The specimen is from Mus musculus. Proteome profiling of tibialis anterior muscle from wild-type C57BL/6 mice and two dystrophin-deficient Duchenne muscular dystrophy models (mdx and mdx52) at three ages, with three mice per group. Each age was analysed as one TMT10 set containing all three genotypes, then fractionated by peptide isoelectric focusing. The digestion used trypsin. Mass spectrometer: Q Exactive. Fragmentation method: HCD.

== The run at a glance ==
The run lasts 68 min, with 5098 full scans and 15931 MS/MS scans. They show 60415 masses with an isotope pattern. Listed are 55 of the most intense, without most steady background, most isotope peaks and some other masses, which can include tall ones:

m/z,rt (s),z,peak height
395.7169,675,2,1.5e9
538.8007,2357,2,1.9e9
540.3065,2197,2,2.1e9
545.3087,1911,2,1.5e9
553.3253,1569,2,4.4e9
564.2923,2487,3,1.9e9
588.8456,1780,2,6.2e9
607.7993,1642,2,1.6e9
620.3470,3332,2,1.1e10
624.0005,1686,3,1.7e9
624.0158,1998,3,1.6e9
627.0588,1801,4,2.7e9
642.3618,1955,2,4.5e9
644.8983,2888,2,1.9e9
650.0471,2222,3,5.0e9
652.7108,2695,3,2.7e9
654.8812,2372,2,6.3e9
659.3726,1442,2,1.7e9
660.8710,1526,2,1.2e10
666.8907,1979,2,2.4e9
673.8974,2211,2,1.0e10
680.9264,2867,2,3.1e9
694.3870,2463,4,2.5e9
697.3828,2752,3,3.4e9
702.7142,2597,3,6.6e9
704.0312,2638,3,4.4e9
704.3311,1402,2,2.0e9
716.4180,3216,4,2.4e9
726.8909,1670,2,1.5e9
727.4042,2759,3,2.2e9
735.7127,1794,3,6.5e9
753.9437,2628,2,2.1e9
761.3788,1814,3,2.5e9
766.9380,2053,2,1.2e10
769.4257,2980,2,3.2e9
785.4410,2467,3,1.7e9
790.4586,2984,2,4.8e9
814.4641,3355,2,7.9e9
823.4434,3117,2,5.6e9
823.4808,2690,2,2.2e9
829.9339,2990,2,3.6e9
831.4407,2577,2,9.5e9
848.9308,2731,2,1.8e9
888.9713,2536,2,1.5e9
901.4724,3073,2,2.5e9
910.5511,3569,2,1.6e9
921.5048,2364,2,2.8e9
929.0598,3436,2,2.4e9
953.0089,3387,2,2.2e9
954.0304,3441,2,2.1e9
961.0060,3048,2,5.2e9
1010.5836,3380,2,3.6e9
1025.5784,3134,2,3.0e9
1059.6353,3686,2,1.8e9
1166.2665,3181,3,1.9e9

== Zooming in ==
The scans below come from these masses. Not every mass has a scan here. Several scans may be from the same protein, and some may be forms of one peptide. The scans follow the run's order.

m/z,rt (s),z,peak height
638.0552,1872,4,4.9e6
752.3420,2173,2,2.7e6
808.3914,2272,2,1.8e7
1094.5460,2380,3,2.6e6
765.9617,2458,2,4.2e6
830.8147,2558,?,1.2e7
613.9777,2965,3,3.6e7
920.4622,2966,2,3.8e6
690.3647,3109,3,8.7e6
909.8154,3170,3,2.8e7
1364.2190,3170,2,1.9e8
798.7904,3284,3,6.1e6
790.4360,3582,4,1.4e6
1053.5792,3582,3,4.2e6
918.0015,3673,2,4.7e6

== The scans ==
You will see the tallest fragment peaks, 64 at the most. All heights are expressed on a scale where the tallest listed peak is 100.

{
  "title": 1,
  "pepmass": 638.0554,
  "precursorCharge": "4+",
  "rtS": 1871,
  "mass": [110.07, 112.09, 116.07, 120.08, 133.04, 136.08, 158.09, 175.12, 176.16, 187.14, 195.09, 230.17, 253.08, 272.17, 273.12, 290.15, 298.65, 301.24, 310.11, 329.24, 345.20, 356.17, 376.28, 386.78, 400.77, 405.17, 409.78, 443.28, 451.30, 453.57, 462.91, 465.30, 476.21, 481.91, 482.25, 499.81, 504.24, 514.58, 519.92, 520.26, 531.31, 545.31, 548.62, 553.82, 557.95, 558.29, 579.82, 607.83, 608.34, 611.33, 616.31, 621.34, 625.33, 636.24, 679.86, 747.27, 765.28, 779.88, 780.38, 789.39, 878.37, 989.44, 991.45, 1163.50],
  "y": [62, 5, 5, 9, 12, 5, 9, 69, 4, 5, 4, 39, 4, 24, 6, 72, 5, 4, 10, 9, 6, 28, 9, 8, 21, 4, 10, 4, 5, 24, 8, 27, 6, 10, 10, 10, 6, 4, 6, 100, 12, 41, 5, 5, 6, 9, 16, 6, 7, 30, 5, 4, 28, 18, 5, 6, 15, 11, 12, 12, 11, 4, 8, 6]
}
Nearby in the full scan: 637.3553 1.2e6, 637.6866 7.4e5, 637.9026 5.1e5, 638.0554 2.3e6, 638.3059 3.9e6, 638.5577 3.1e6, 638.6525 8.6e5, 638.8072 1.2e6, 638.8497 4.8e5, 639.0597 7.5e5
Fragment annotation: 520.26 -> b9 3+ | 290.15 -> y2 | 175.12 -> y1 | 110.07 -> immonium H | 545.31 -> b5 2+ | 230.17 -> tag ion | 625.33 -> b6 2+ | 465.30 -> b4 2+ | 400.77 -> b3 2+ | 636.24 -> y5 | 765.28 -> y6 | 780.38 -> b9 2+ isotope | 133.04 -> immonium C(cam) | 878.37 -> y7 | 779.88 -> b9 2+ | 482.25 -> b8 3+ isotope | 481.91 -> b8 3+ | 310.11 -> y5-NH3 2+ | 158.09 -> y1-NH3 | 558.29 -> b10 3+ isotope | 329.24 -> b1 | 462.91 -> b7 3+ | 991.45 -> y8 | 557.95 -> b10 3+ | 747.27 -> y6-H2O | 273.12 -> y2-NH3 | 476.21 -> y4 | 1163.50 -> y10 | 112.09 -> immonium R-NH3 | 443.28 -> b2 | 405.17 -> y3 | 195.09 -> internal-HG | 301.24 -> a1
Likeliest peptide: [TMT6plex]-VNK[TMT6plex]EC[Carbamidomethyl]C[Carbamidomethyl]HGDLLEC[Carbamidomethyl]ADDR
Assignment confidence: 0.99
Protein: Albumin (Alb, P07724)

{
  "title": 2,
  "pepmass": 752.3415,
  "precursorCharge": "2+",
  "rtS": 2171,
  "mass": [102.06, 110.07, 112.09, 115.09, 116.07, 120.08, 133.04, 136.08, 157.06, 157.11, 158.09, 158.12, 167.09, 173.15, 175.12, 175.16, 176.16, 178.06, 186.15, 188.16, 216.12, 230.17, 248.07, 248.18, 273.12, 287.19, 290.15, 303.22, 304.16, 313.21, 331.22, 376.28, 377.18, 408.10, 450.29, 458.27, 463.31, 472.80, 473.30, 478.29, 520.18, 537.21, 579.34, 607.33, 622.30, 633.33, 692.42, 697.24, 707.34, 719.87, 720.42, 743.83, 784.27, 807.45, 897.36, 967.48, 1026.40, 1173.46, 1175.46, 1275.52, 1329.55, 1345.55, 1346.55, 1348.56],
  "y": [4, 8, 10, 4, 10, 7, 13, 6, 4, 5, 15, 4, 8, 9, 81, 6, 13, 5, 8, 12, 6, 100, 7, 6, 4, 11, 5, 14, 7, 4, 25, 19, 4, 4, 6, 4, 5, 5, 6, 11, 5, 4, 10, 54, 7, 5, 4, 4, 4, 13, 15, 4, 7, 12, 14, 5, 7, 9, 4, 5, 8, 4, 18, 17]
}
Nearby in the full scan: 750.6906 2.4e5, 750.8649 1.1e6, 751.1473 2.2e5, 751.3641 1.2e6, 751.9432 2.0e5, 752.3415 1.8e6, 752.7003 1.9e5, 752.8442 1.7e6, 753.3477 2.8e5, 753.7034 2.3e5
Fragment annotation: 230.17 -> tag ion | 175.12 -> y1 | 607.33 -> b3 | 331.22 -> b1 | 158.09 -> y1-NH3 | 720.42 -> b4 | 303.22 -> a1 | 897.36 -> y7 | 133.04 -> immonium C(cam) | 807.45 -> b5 | 478.29 -> b2 | 579.34 -> a3 | 112.09 -> immonium R-NH3 | 1173.46 -> y9 | 784.27 -> y6 | 120.08 -> immonium F | 248.07 -> internal-SC[Carbamidomethyl] | 1026.40 -> y8 | 450.29 -> a2 | 290.15 -> y2 | 520.18 -> y4-NH3 | 967.48 -> b6 | 157.11 -> y1-H2O | 273.12 -> y2-NH3 | 692.42 -> a4 | 408.10 -> internal-SC[Carbamidomethyl]C[Carbamidomethyl] | 102.06 -> immonium E | 697.24 -> y5 | 377.18 -> y3 | 537.21 -> y4 | 743.83 -> parent-NH3 2+
Likeliest peptide: [TMT6plex]-TFEISC[Carbamidomethyl]C[Carbamidomethyl]SDR
Assignment confidence: 0.99
Protein: Sialate O-acetylesterase (Siae, P70665)

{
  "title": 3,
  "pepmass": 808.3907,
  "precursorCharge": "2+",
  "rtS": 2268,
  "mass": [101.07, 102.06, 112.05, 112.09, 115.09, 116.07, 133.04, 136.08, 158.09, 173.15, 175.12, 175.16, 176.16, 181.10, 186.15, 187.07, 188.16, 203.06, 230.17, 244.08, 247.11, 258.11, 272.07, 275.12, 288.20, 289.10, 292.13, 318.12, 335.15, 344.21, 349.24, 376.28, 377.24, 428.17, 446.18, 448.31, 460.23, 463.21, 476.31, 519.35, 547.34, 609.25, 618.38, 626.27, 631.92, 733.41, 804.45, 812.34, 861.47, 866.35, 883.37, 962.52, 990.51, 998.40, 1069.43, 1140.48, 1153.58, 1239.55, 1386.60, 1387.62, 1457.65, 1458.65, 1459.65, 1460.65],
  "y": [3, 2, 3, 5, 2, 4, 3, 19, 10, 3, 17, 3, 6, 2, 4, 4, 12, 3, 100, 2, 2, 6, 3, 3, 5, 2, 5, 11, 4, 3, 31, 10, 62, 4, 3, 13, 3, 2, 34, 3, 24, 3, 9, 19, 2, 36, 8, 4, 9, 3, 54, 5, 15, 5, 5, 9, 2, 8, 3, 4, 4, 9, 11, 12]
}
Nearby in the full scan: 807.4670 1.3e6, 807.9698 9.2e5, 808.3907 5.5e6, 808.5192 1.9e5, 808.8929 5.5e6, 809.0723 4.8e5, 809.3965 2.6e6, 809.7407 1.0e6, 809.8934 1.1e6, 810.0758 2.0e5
Fragment annotation: 230.17 -> tag ion | 377.24 -> b1 | 883.37 -> y7 | 733.41 -> b5 | 476.31 -> b2 | 349.24 -> a1 | 547.34 -> b3 | 626.27 -> y4 | 136.08 -> immonium Y | 175.12 -> y1 | 990.51 -> b8 | 448.31 -> a2 | 318.12 -> y2-NH3 | 158.09 -> y1-NH3 | 618.38 -> b4 | 861.47 -> b7 | 1140.48 -> y10 | 1239.55 -> y11 | 804.45 -> b6 | 258.11 -> internal-AAD | 292.13 -> internal-YQ | 998.40 -> y8 | 1069.43 -> y9 | 112.09 -> immonium R-NH3 | 962.52 -> a8 | 187.07 -> internal-AD | 812.34 -> y6 | 335.15 -> y2 | 133.04 -> immonium C(cam) | 101.07 -> immonium Q | 446.18 -> y3-NH3 | 866.35 -> y7-NH3 | 519.35 -> a3 | 609.25 -> y4-NH3 | 463.21 -> y3 | 102.06 -> immonium E | 1153.58 -> b9 | 289.10 -> internal-QC[Carbamidomethyl]
Likeliest peptide: [TMT6plex]-FVAADAGEYQC[Carbamidomethyl]R
Assignment confidence: 0.99
Protein: Titin (Ttn, A2ASS6)

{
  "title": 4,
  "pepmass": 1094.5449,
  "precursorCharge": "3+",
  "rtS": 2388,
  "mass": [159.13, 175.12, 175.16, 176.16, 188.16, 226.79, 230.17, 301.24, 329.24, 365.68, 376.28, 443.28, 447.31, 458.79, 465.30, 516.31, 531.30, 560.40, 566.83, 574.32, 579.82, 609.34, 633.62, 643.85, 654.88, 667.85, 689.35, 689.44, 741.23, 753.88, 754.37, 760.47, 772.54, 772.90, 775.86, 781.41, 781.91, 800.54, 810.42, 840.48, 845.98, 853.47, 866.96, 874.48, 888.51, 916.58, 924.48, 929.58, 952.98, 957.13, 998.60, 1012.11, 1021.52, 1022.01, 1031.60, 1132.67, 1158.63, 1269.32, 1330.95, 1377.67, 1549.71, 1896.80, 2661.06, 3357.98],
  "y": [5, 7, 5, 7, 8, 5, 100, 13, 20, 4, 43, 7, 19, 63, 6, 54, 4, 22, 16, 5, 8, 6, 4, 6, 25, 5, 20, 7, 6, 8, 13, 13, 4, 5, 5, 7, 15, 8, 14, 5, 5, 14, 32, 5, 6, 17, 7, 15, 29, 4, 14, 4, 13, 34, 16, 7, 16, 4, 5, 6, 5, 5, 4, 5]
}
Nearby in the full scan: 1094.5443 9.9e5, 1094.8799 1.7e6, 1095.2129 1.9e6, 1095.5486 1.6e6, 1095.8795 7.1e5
Against scan 1, this peptide measures about 732.42 Da heavier. Shared peaks include that scan's b1, b2 and b4 2+.
Fragment annotation: 230.17 -> tag ion | 458.79 -> y6 2+ | 516.31 -> y7 2+ | 376.28 -> y1 | 866.96 -> y13 2+ | 560.40 -> y3 | 329.24 -> b1 | 689.35 -> y10 2+ | 447.31 -> y2 | 916.58 -> y6 | 1031.60 -> y7 | 929.58 -> b4 | 810.42 -> y12 2+ | 301.24 -> a1 | 760.47 -> y5 | 1021.52 -> y16 2+ | 754.37 -> y11 2+ isotope | 753.88 -> y11 2+ | 800.54 -> b3 | 924.48 -> y14 2+ | 443.28 -> b2 | 689.44 -> y4 | 1377.67 -> b7 | 609.34 -> y9 2+ | 465.30 -> b4 2+ | 1549.71 -> b9 | 772.54 -> a3
Likeliest peptide: [TMT6plex]-VNK[TMT6plex]EC[Carbamidomethyl]C[Trioxidation]HGDLLEC[Carbamidomethyl]ADDRAELAK[TMT6plex]
Assignment confidence: 0.90
Protein: Albumin (Alb, P07724)

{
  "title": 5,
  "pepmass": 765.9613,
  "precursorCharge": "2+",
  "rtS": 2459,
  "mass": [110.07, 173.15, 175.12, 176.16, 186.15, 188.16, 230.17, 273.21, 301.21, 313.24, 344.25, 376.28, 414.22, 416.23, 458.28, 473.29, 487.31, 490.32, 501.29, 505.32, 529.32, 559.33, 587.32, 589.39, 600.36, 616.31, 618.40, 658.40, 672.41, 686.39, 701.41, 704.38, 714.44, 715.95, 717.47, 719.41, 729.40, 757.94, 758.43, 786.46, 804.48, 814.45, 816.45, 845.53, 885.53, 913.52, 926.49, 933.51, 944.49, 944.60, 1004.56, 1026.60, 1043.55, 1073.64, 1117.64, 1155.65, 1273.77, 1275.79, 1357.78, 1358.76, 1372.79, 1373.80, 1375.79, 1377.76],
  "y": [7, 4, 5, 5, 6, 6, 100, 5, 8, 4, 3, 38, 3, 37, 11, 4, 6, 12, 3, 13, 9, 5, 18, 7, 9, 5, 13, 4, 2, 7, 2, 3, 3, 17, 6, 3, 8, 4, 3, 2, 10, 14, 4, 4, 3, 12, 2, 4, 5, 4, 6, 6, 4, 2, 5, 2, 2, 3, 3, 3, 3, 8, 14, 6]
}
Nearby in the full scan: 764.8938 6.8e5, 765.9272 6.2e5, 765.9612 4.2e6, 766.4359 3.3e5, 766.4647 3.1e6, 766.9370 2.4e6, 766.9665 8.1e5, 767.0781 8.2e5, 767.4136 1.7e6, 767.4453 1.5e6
Fragment annotation: 230.17 -> tag ion | 376.28 -> y1 | 587.32 -> b2 | 814.45 -> b4 | 618.40 -> y3 | 505.32 -> y2 | 913.52 -> b5 | 458.28 -> b1 | 686.39 -> b3 | 487.31 -> y2-H2O | 1026.60 -> b6 | 717.47 -> y4 | 559.33 -> a2 | 944.60 -> y6 | 845.53 -> y5 | 658.40 -> a3 | 885.53 -> a5 | 1155.65 -> b7 | 786.46 -> a4 | 1073.64 -> y7
Likeliest peptide: [TMT6plex]-K[Succinyl]EVQVIEK[TMT6plex]
Assignment confidence: 0.90
Protein: Titin (Ttn, A2ASS6)

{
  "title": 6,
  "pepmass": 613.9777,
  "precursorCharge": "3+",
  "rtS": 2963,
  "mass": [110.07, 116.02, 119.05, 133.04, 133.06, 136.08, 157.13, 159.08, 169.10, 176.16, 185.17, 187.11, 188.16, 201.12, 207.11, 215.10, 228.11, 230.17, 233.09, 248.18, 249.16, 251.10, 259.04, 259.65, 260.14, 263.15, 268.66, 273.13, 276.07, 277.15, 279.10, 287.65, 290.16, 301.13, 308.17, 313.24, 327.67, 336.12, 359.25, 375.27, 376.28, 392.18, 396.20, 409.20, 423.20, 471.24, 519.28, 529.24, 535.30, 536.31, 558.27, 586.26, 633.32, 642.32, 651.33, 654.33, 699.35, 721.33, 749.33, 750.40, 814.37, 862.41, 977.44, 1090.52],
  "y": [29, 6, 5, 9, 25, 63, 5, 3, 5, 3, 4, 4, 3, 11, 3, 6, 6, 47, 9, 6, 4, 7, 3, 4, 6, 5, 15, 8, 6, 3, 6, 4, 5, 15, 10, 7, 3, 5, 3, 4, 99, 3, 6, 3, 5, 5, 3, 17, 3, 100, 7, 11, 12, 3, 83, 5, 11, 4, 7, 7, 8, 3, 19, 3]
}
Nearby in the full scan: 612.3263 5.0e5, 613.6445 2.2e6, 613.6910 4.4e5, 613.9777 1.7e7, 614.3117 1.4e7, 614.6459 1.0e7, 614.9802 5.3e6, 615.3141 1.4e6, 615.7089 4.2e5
Fragment annotation: 536.31 -> y2 | 376.28 -> y1 | 651.33 -> y3 | 136.08 -> immonium Y | 230.17 -> tag ion | 110.07 -> immonium H | 977.44 -> b8 | 529.24 -> internal-HYLD | 268.66 -> y2 2+ | 301.13 -> internal-HY | 633.32 -> y3-H2O | 586.26 -> b5 | 308.17 -> internal-GIH | 133.04 -> immonium C(cam) | 273.13 -> internal-HY-CO | 749.33 -> b6 | 251.10 -> a2 | 750.40 -> y4 | 558.27 -> a5 | 279.10 -> b2 | 276.07 -> internal-DC[Carbamidomethyl] | 260.14 -> y2-NH3 2+ | 215.10 -> internal-VD | 471.24 -> internal-GIHY | 423.20 -> internal-DGIH | 336.12 -> b3 | 249.16 -> internal-YL-CO | 721.33 -> a6 | 187.11 -> internal-VD-CO | 392.18 -> internal-YLD | 519.28 -> y2-NH3 | 862.41 -> b7 | 1090.52 -> b9 | 359.25 -> y1-NH3 | 277.15 -> internal-YL
Likeliest peptide: YDGIHYLDIVDC[Carbamidomethyl]K[TMT6plex]
Assignment confidence: 0.99
Protein: Titin (Ttn, A2ASS6)

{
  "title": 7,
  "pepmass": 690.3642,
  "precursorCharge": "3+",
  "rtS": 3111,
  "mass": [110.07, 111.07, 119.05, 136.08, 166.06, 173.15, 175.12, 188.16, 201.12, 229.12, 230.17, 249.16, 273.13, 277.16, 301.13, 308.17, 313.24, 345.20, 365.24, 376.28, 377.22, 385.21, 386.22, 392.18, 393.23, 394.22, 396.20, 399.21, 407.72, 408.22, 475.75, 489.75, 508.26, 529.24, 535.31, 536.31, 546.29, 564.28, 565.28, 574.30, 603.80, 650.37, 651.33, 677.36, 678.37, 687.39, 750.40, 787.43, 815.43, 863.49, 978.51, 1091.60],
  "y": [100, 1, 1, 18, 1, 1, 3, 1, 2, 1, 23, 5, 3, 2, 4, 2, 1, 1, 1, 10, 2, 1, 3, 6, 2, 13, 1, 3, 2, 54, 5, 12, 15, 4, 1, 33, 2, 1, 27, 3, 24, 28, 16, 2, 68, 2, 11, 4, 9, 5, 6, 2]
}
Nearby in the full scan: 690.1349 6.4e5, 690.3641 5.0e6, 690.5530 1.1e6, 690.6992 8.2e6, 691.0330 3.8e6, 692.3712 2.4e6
Compared with scan 6, this peptide measures about 229.16 Da heavier. Shared peaks include scan 6's y1, y2, y3 and y4. Moved by the same mass: scan 6's b2 to 508.26, b3 to 565.28, b5 to 815.43.
Fragment annotation: 110.07 -> immonium H | 678.37 -> b4 | 408.22 -> b5 2+ | 536.31 -> y2 | 650.37 -> a4 | 565.28 -> b3 | 603.80 -> b8 2+ | 230.17 -> tag ion | 136.08 -> immonium Y | 651.33 -> y3 | 508.26 -> b2 | 489.75 -> b6 2+ | 750.40 -> y4 | 376.28 -> y1 | 815.43 -> b5 | 978.51 -> y6 | 392.18 -> internal-YLD | 249.16 -> internal-YL-CO | 863.49 -> y5 | 529.24 -> internal-HYLD | 301.13 -> internal-HY | 787.43 -> a5 | 273.13 -> internal-HY-CO | 399.21 -> b5-H2O 2+ | 277.16 -> internal-YL | 546.29 -> b7 2+ | 1091.60 -> y7 | 393.23 -> b1 | 201.12 -> internal-LD-CO | 308.17 -> internal-GIH | 229.12 -> internal-LD | 365.24 -> a1
Likeliest peptide: [TMT6plex]-YDGIHYLDIVDC[Carbamidomethyl]K[TMT6plex]
Assignment confidence: 0.99
Protein: Titin (Ttn, A2ASS6)

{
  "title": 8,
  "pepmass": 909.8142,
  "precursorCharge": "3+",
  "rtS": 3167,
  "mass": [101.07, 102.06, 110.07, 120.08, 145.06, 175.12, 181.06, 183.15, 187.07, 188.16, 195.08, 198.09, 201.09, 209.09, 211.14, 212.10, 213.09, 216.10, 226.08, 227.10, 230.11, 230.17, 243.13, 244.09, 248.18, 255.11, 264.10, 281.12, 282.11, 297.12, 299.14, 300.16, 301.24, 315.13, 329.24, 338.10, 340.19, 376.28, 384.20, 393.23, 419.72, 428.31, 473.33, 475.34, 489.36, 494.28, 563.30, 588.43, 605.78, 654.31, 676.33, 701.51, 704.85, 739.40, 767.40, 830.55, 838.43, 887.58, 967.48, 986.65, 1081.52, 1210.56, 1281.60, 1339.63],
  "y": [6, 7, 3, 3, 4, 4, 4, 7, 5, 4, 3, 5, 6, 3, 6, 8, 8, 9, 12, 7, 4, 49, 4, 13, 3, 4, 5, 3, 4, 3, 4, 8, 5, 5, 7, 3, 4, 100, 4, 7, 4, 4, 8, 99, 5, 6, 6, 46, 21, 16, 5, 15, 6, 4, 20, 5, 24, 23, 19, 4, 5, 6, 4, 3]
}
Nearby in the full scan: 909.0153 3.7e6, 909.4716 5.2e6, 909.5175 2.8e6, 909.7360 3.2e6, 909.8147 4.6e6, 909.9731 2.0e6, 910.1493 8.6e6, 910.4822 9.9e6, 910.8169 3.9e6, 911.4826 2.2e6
Fragment annotation: 376.28 -> y1 | 475.34 -> y2 | 230.17 -> tag ion | 588.43 -> y3 | 838.43 -> b5 | 887.58 -> y6 | 767.40 -> b4 | 967.48 -> b6 | 654.31 -> b3 | 701.51 -> y4 | 244.09 -> internal-EN | 226.08 -> internal-EN-H2O | 216.10 -> internal-SQ | 212.10 -> internal-QT-H2O | 300.16 -> internal-GEL | 393.23 -> b1 | 102.06 -> immonium E | 1210.56 -> b8 | 101.07 -> immonium Q | 494.28 -> b2 | 201.09 -> internal-AE | 198.09 -> internal-SQ-H2O | 187.07 -> internal-GE | 1081.52 -> b7 | 830.55 -> y5 | 315.13 -> internal-AEN | 986.65 -> y7 | 1281.60 -> b9 | 230.11 -> internal-QT | 243.13 -> internal-EL | 739.40 -> a4 | 145.06 -> internal-GS | 297.12 -> internal-AEN-H2O
Likeliest peptide: [TMT6plex]-YTC[Carbamidomethyl]LAENEAGSQTSVGELIVK[TMT6plex]
Assignment confidence: 0.99
Protein: Titin (Ttn, A2ASS6)

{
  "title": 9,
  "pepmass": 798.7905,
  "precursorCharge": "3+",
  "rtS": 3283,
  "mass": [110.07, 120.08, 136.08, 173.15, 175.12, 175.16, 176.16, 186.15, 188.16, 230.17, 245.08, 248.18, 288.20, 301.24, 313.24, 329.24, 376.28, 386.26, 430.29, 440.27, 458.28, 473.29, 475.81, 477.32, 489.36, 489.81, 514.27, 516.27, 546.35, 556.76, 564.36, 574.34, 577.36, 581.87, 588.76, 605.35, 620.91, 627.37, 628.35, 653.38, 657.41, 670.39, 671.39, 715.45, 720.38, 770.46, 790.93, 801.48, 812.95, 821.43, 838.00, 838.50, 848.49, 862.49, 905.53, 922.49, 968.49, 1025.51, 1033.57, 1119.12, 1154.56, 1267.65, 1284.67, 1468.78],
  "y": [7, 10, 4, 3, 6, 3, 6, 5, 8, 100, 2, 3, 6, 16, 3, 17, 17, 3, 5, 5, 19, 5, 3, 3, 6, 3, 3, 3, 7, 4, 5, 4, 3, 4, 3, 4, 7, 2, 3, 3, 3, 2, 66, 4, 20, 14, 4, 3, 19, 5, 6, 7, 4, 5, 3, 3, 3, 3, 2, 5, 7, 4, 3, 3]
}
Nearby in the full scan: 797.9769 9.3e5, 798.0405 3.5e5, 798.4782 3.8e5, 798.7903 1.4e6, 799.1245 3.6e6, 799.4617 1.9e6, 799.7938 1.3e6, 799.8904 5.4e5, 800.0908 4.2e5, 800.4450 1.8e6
Fragment annotation: 230.17 -> tag ion | 671.39 -> y4 | 720.38 -> b4 | 812.95 -> b10 2+ | 458.28 -> b2 | 376.28 -> y1 | 329.24 -> b1 | 301.24 -> a1 | 770.46 -> y5 | 120.08 -> immonium F | 620.91 -> y7 2+ | 838.50 -> y11 2+ isotope | 1154.56 -> b8 | 838.00 -> y11 2+ | 862.49 -> b11 2+ | 821.43 -> b5 | 440.27 -> b2-H2O | 564.36 -> y6 2+ | 473.29 -> y2 | 430.29 -> a2 | 574.34 -> y3 | 1267.65 -> b9 | 605.35 -> b3 | 968.49 -> b6 | 1025.51 -> b7 | 577.36 -> a3 | 653.38 -> y4-H2O | 657.41 -> internal-GELK[TMT6plex] | 1033.57 -> y14 2+
Likeliest peptide: [TMT6plex]-VEFDTFGELK[TMT6plex]VPTD[Dehydrated]K[TMT6plex]
Assignment confidence: 0.90
Protein: Fumarate hydratase, mitochondrial (Fh, P97807)

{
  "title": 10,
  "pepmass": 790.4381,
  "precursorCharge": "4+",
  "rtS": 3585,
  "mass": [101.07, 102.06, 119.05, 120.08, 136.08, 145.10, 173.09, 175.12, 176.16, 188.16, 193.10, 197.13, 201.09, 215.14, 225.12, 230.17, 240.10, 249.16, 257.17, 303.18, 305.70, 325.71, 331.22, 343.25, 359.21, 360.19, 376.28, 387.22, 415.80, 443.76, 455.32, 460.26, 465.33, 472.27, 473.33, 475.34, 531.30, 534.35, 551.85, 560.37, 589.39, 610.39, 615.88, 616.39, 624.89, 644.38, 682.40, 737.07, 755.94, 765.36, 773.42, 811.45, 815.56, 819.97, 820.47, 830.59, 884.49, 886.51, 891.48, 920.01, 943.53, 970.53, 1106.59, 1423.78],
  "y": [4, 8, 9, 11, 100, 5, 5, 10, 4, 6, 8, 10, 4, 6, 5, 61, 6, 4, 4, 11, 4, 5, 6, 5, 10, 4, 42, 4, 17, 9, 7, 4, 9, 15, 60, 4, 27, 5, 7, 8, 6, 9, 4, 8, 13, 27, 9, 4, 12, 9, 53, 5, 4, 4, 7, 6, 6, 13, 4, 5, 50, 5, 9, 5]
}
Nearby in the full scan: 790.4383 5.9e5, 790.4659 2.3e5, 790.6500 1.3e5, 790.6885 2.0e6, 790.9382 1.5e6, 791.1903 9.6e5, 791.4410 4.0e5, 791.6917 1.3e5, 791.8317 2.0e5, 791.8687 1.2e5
Fragment annotation: 136.08 -> immonium Y | 230.17 -> tag ion | 473.33 -> y2 | 773.42 -> b5 | 943.53 -> b7 | 376.28 -> y1 | 644.38 -> b4 | 531.30 -> b3 | 415.80 -> y3 2+ | 624.89 -> y6 2+ | 886.51 -> b6 | 755.94 -> y8 2+ | 120.08 -> immonium F | 359.21 -> b1 | 197.13 -> internal-LT-H2O | 1106.59 -> b8 | 465.33 -> y4 2+ | 682.40 -> y7 2+ | 616.39 -> a4 | 102.06 -> immonium E | 560.37 -> y5 2+ | 820.47 -> y9 2+ isotope | 551.85 -> y5-NH3 2+ | 455.32 -> y2-H2O | 215.14 -> internal-LT | 884.49 -> y10 2+ | 830.59 -> y3 | 331.22 -> a1 | 173.09 -> internal-TA | 920.01 -> y11 2+ | 970.53 -> y12 2+ | 145.10 -> internal-TA-CO | 811.45 -> y9-NH3 2+ | 460.26 -> b2 | 615.88 -> y6-H2O 2+ | 819.97 -> y9 2+ | 201.09 -> internal-AE | 101.07 -> immonium Q
Likeliest peptide: [TMT6plex]-ETAIELGYLTAEQFDEW[Trp->Kynurenin]VK[TMT6plex]PK[TMT6plex]
Assignment confidence: 0.90
Protein: Fumarate hydratase, mitochondrial (Fh, P97807)

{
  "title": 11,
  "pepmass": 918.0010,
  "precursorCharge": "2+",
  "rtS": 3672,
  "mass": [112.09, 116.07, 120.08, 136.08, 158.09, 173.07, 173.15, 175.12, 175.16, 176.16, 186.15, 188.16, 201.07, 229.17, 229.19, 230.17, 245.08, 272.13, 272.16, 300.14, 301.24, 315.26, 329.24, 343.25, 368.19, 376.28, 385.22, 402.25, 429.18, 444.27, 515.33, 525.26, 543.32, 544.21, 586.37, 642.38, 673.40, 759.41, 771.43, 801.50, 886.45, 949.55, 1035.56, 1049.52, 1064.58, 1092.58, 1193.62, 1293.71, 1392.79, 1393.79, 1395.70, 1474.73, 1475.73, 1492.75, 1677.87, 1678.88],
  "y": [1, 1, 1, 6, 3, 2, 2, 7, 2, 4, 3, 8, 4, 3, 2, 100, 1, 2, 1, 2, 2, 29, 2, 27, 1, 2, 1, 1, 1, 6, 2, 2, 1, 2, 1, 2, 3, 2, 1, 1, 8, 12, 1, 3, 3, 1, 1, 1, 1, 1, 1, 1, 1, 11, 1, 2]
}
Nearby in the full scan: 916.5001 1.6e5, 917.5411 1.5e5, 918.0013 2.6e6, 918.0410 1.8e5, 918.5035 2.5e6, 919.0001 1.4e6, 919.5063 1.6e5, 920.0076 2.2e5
Fragment annotation: 230.17 -> tag ion | 315.26 -> a1 | 343.25 -> b1 | 949.55 -> y8 | 1492.75 -> y13 | 886.45 -> b6 | 175.12 -> y1 | 136.08 -> immonium Y | 201.07 -> internal-PC | 673.40 -> y6 | 1064.58 -> y9 | 158.09 -> y1-NH3 | 1049.52 -> b7 | 173.07 -> internal-PC-CO | 272.13 -> y2-NH3 | 544.21 -> internal-PCVED | 300.14 -> internal-PCV | 642.38 -> b4 | 515.33 -> y4 | 385.22 -> y3-NH3 | 429.18 -> internal-PCVE | 1475.73 -> y13-NH3 | 543.32 -> b3 | 402.25 -> y3 | 1193.62 -> y10 | 586.37 -> y5 | 245.08 -> internal-ED | 771.43 -> b5 | 112.09 -> immonium R-NH3 | 272.16 -> internal-LSA | 1395.70 -> y12 | 1474.73 -> y13-H2O
Likeliest peptide: [TMT6plex]-LPCVEDYLSAILNR
Assignment confidence: 0.99
Protein: Albumin (Alb, P07724)

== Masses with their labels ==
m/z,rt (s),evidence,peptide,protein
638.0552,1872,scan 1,[TMT6plex]-VNK[TMT6plex]EC[Carbamidomethyl]C[Carbamidomethyl]HGDLLEC[Carbamidomethyl]ADDR,Alb
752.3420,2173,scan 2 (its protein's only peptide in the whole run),[TMT6plex]-TFEISC[Carbamidomethyl]C[Carbamidomethyl]SDR,Siae (rests on one peptide)
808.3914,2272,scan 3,[TMT6plex]-FVAADAGEYQC[Carbamidomethyl]R,Ttn
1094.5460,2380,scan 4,[TMT6plex]-VNK[TMT6plex]EC[Carbamidomethyl]C[Trioxidation]HGDLLEC[Carbamidomethyl]ADDRAELAK[TMT6plex],Alb
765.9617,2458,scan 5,[TMT6plex]-K[Succinyl]EVQVIEK[TMT6plex],Ttn
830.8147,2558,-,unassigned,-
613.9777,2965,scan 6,YDGIHYLDIVDC[Carbamidomethyl]K[TMT6plex],Ttn
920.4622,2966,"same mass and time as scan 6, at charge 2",YDGIHYLDIVDC[Carbamidomethyl]K[TMT6plex],Ttn
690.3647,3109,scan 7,[TMT6plex]-YDGIHYLDIVDC[Carbamidomethyl]K[TMT6plex],Ttn
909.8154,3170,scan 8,[TMT6plex]-YTC[Carbamidomethyl]LAENEAGSQTSVGELIVK[TMT6plex],Ttn
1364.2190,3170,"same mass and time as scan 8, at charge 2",[TMT6plex]-YTC[Carbamidomethyl]LAENEAGSQTSVGELIVK[TMT6plex],Ttn
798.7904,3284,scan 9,[TMT6plex]-VEFDTFGELK[TMT6plex]VPTD[Dehydrated]K[TMT6plex],Fh
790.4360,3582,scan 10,[TMT6plex]-ETAIELGYLTAEQFDEW[Trp->Kynurenin]VK[TMT6plex]PK[TMT6plex],Fh
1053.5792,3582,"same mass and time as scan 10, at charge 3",[TMT6plex]-ETAIELGYLTAEQFDEW[Trp->Kynurenin]VK[TMT6plex]PK[TMT6plex],Fh
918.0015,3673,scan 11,[TMT6plex]-LPCVEDYLSAILNR,Alb

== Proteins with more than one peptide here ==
- Scans 1, 4 and 11: 3 peptides of Albumin (Alb, P07724). These scans cover residues 265-286 and 470-483 of its 608 residues.
- Scans 3, 5, 6, 7 and 8: 4 peptides of Titin (Ttn, A2ASS6). These scans cover residues 1897-1909, 3160-3167, 4882-4902 and 5343-5354 of its 35213 residues.
- Scans 9 and 10: 2 peptides of Fumarate hydratase, mitochondrial (Fh, P97807). These scans cover residues 49-63 and 481-501 of its 507 residues.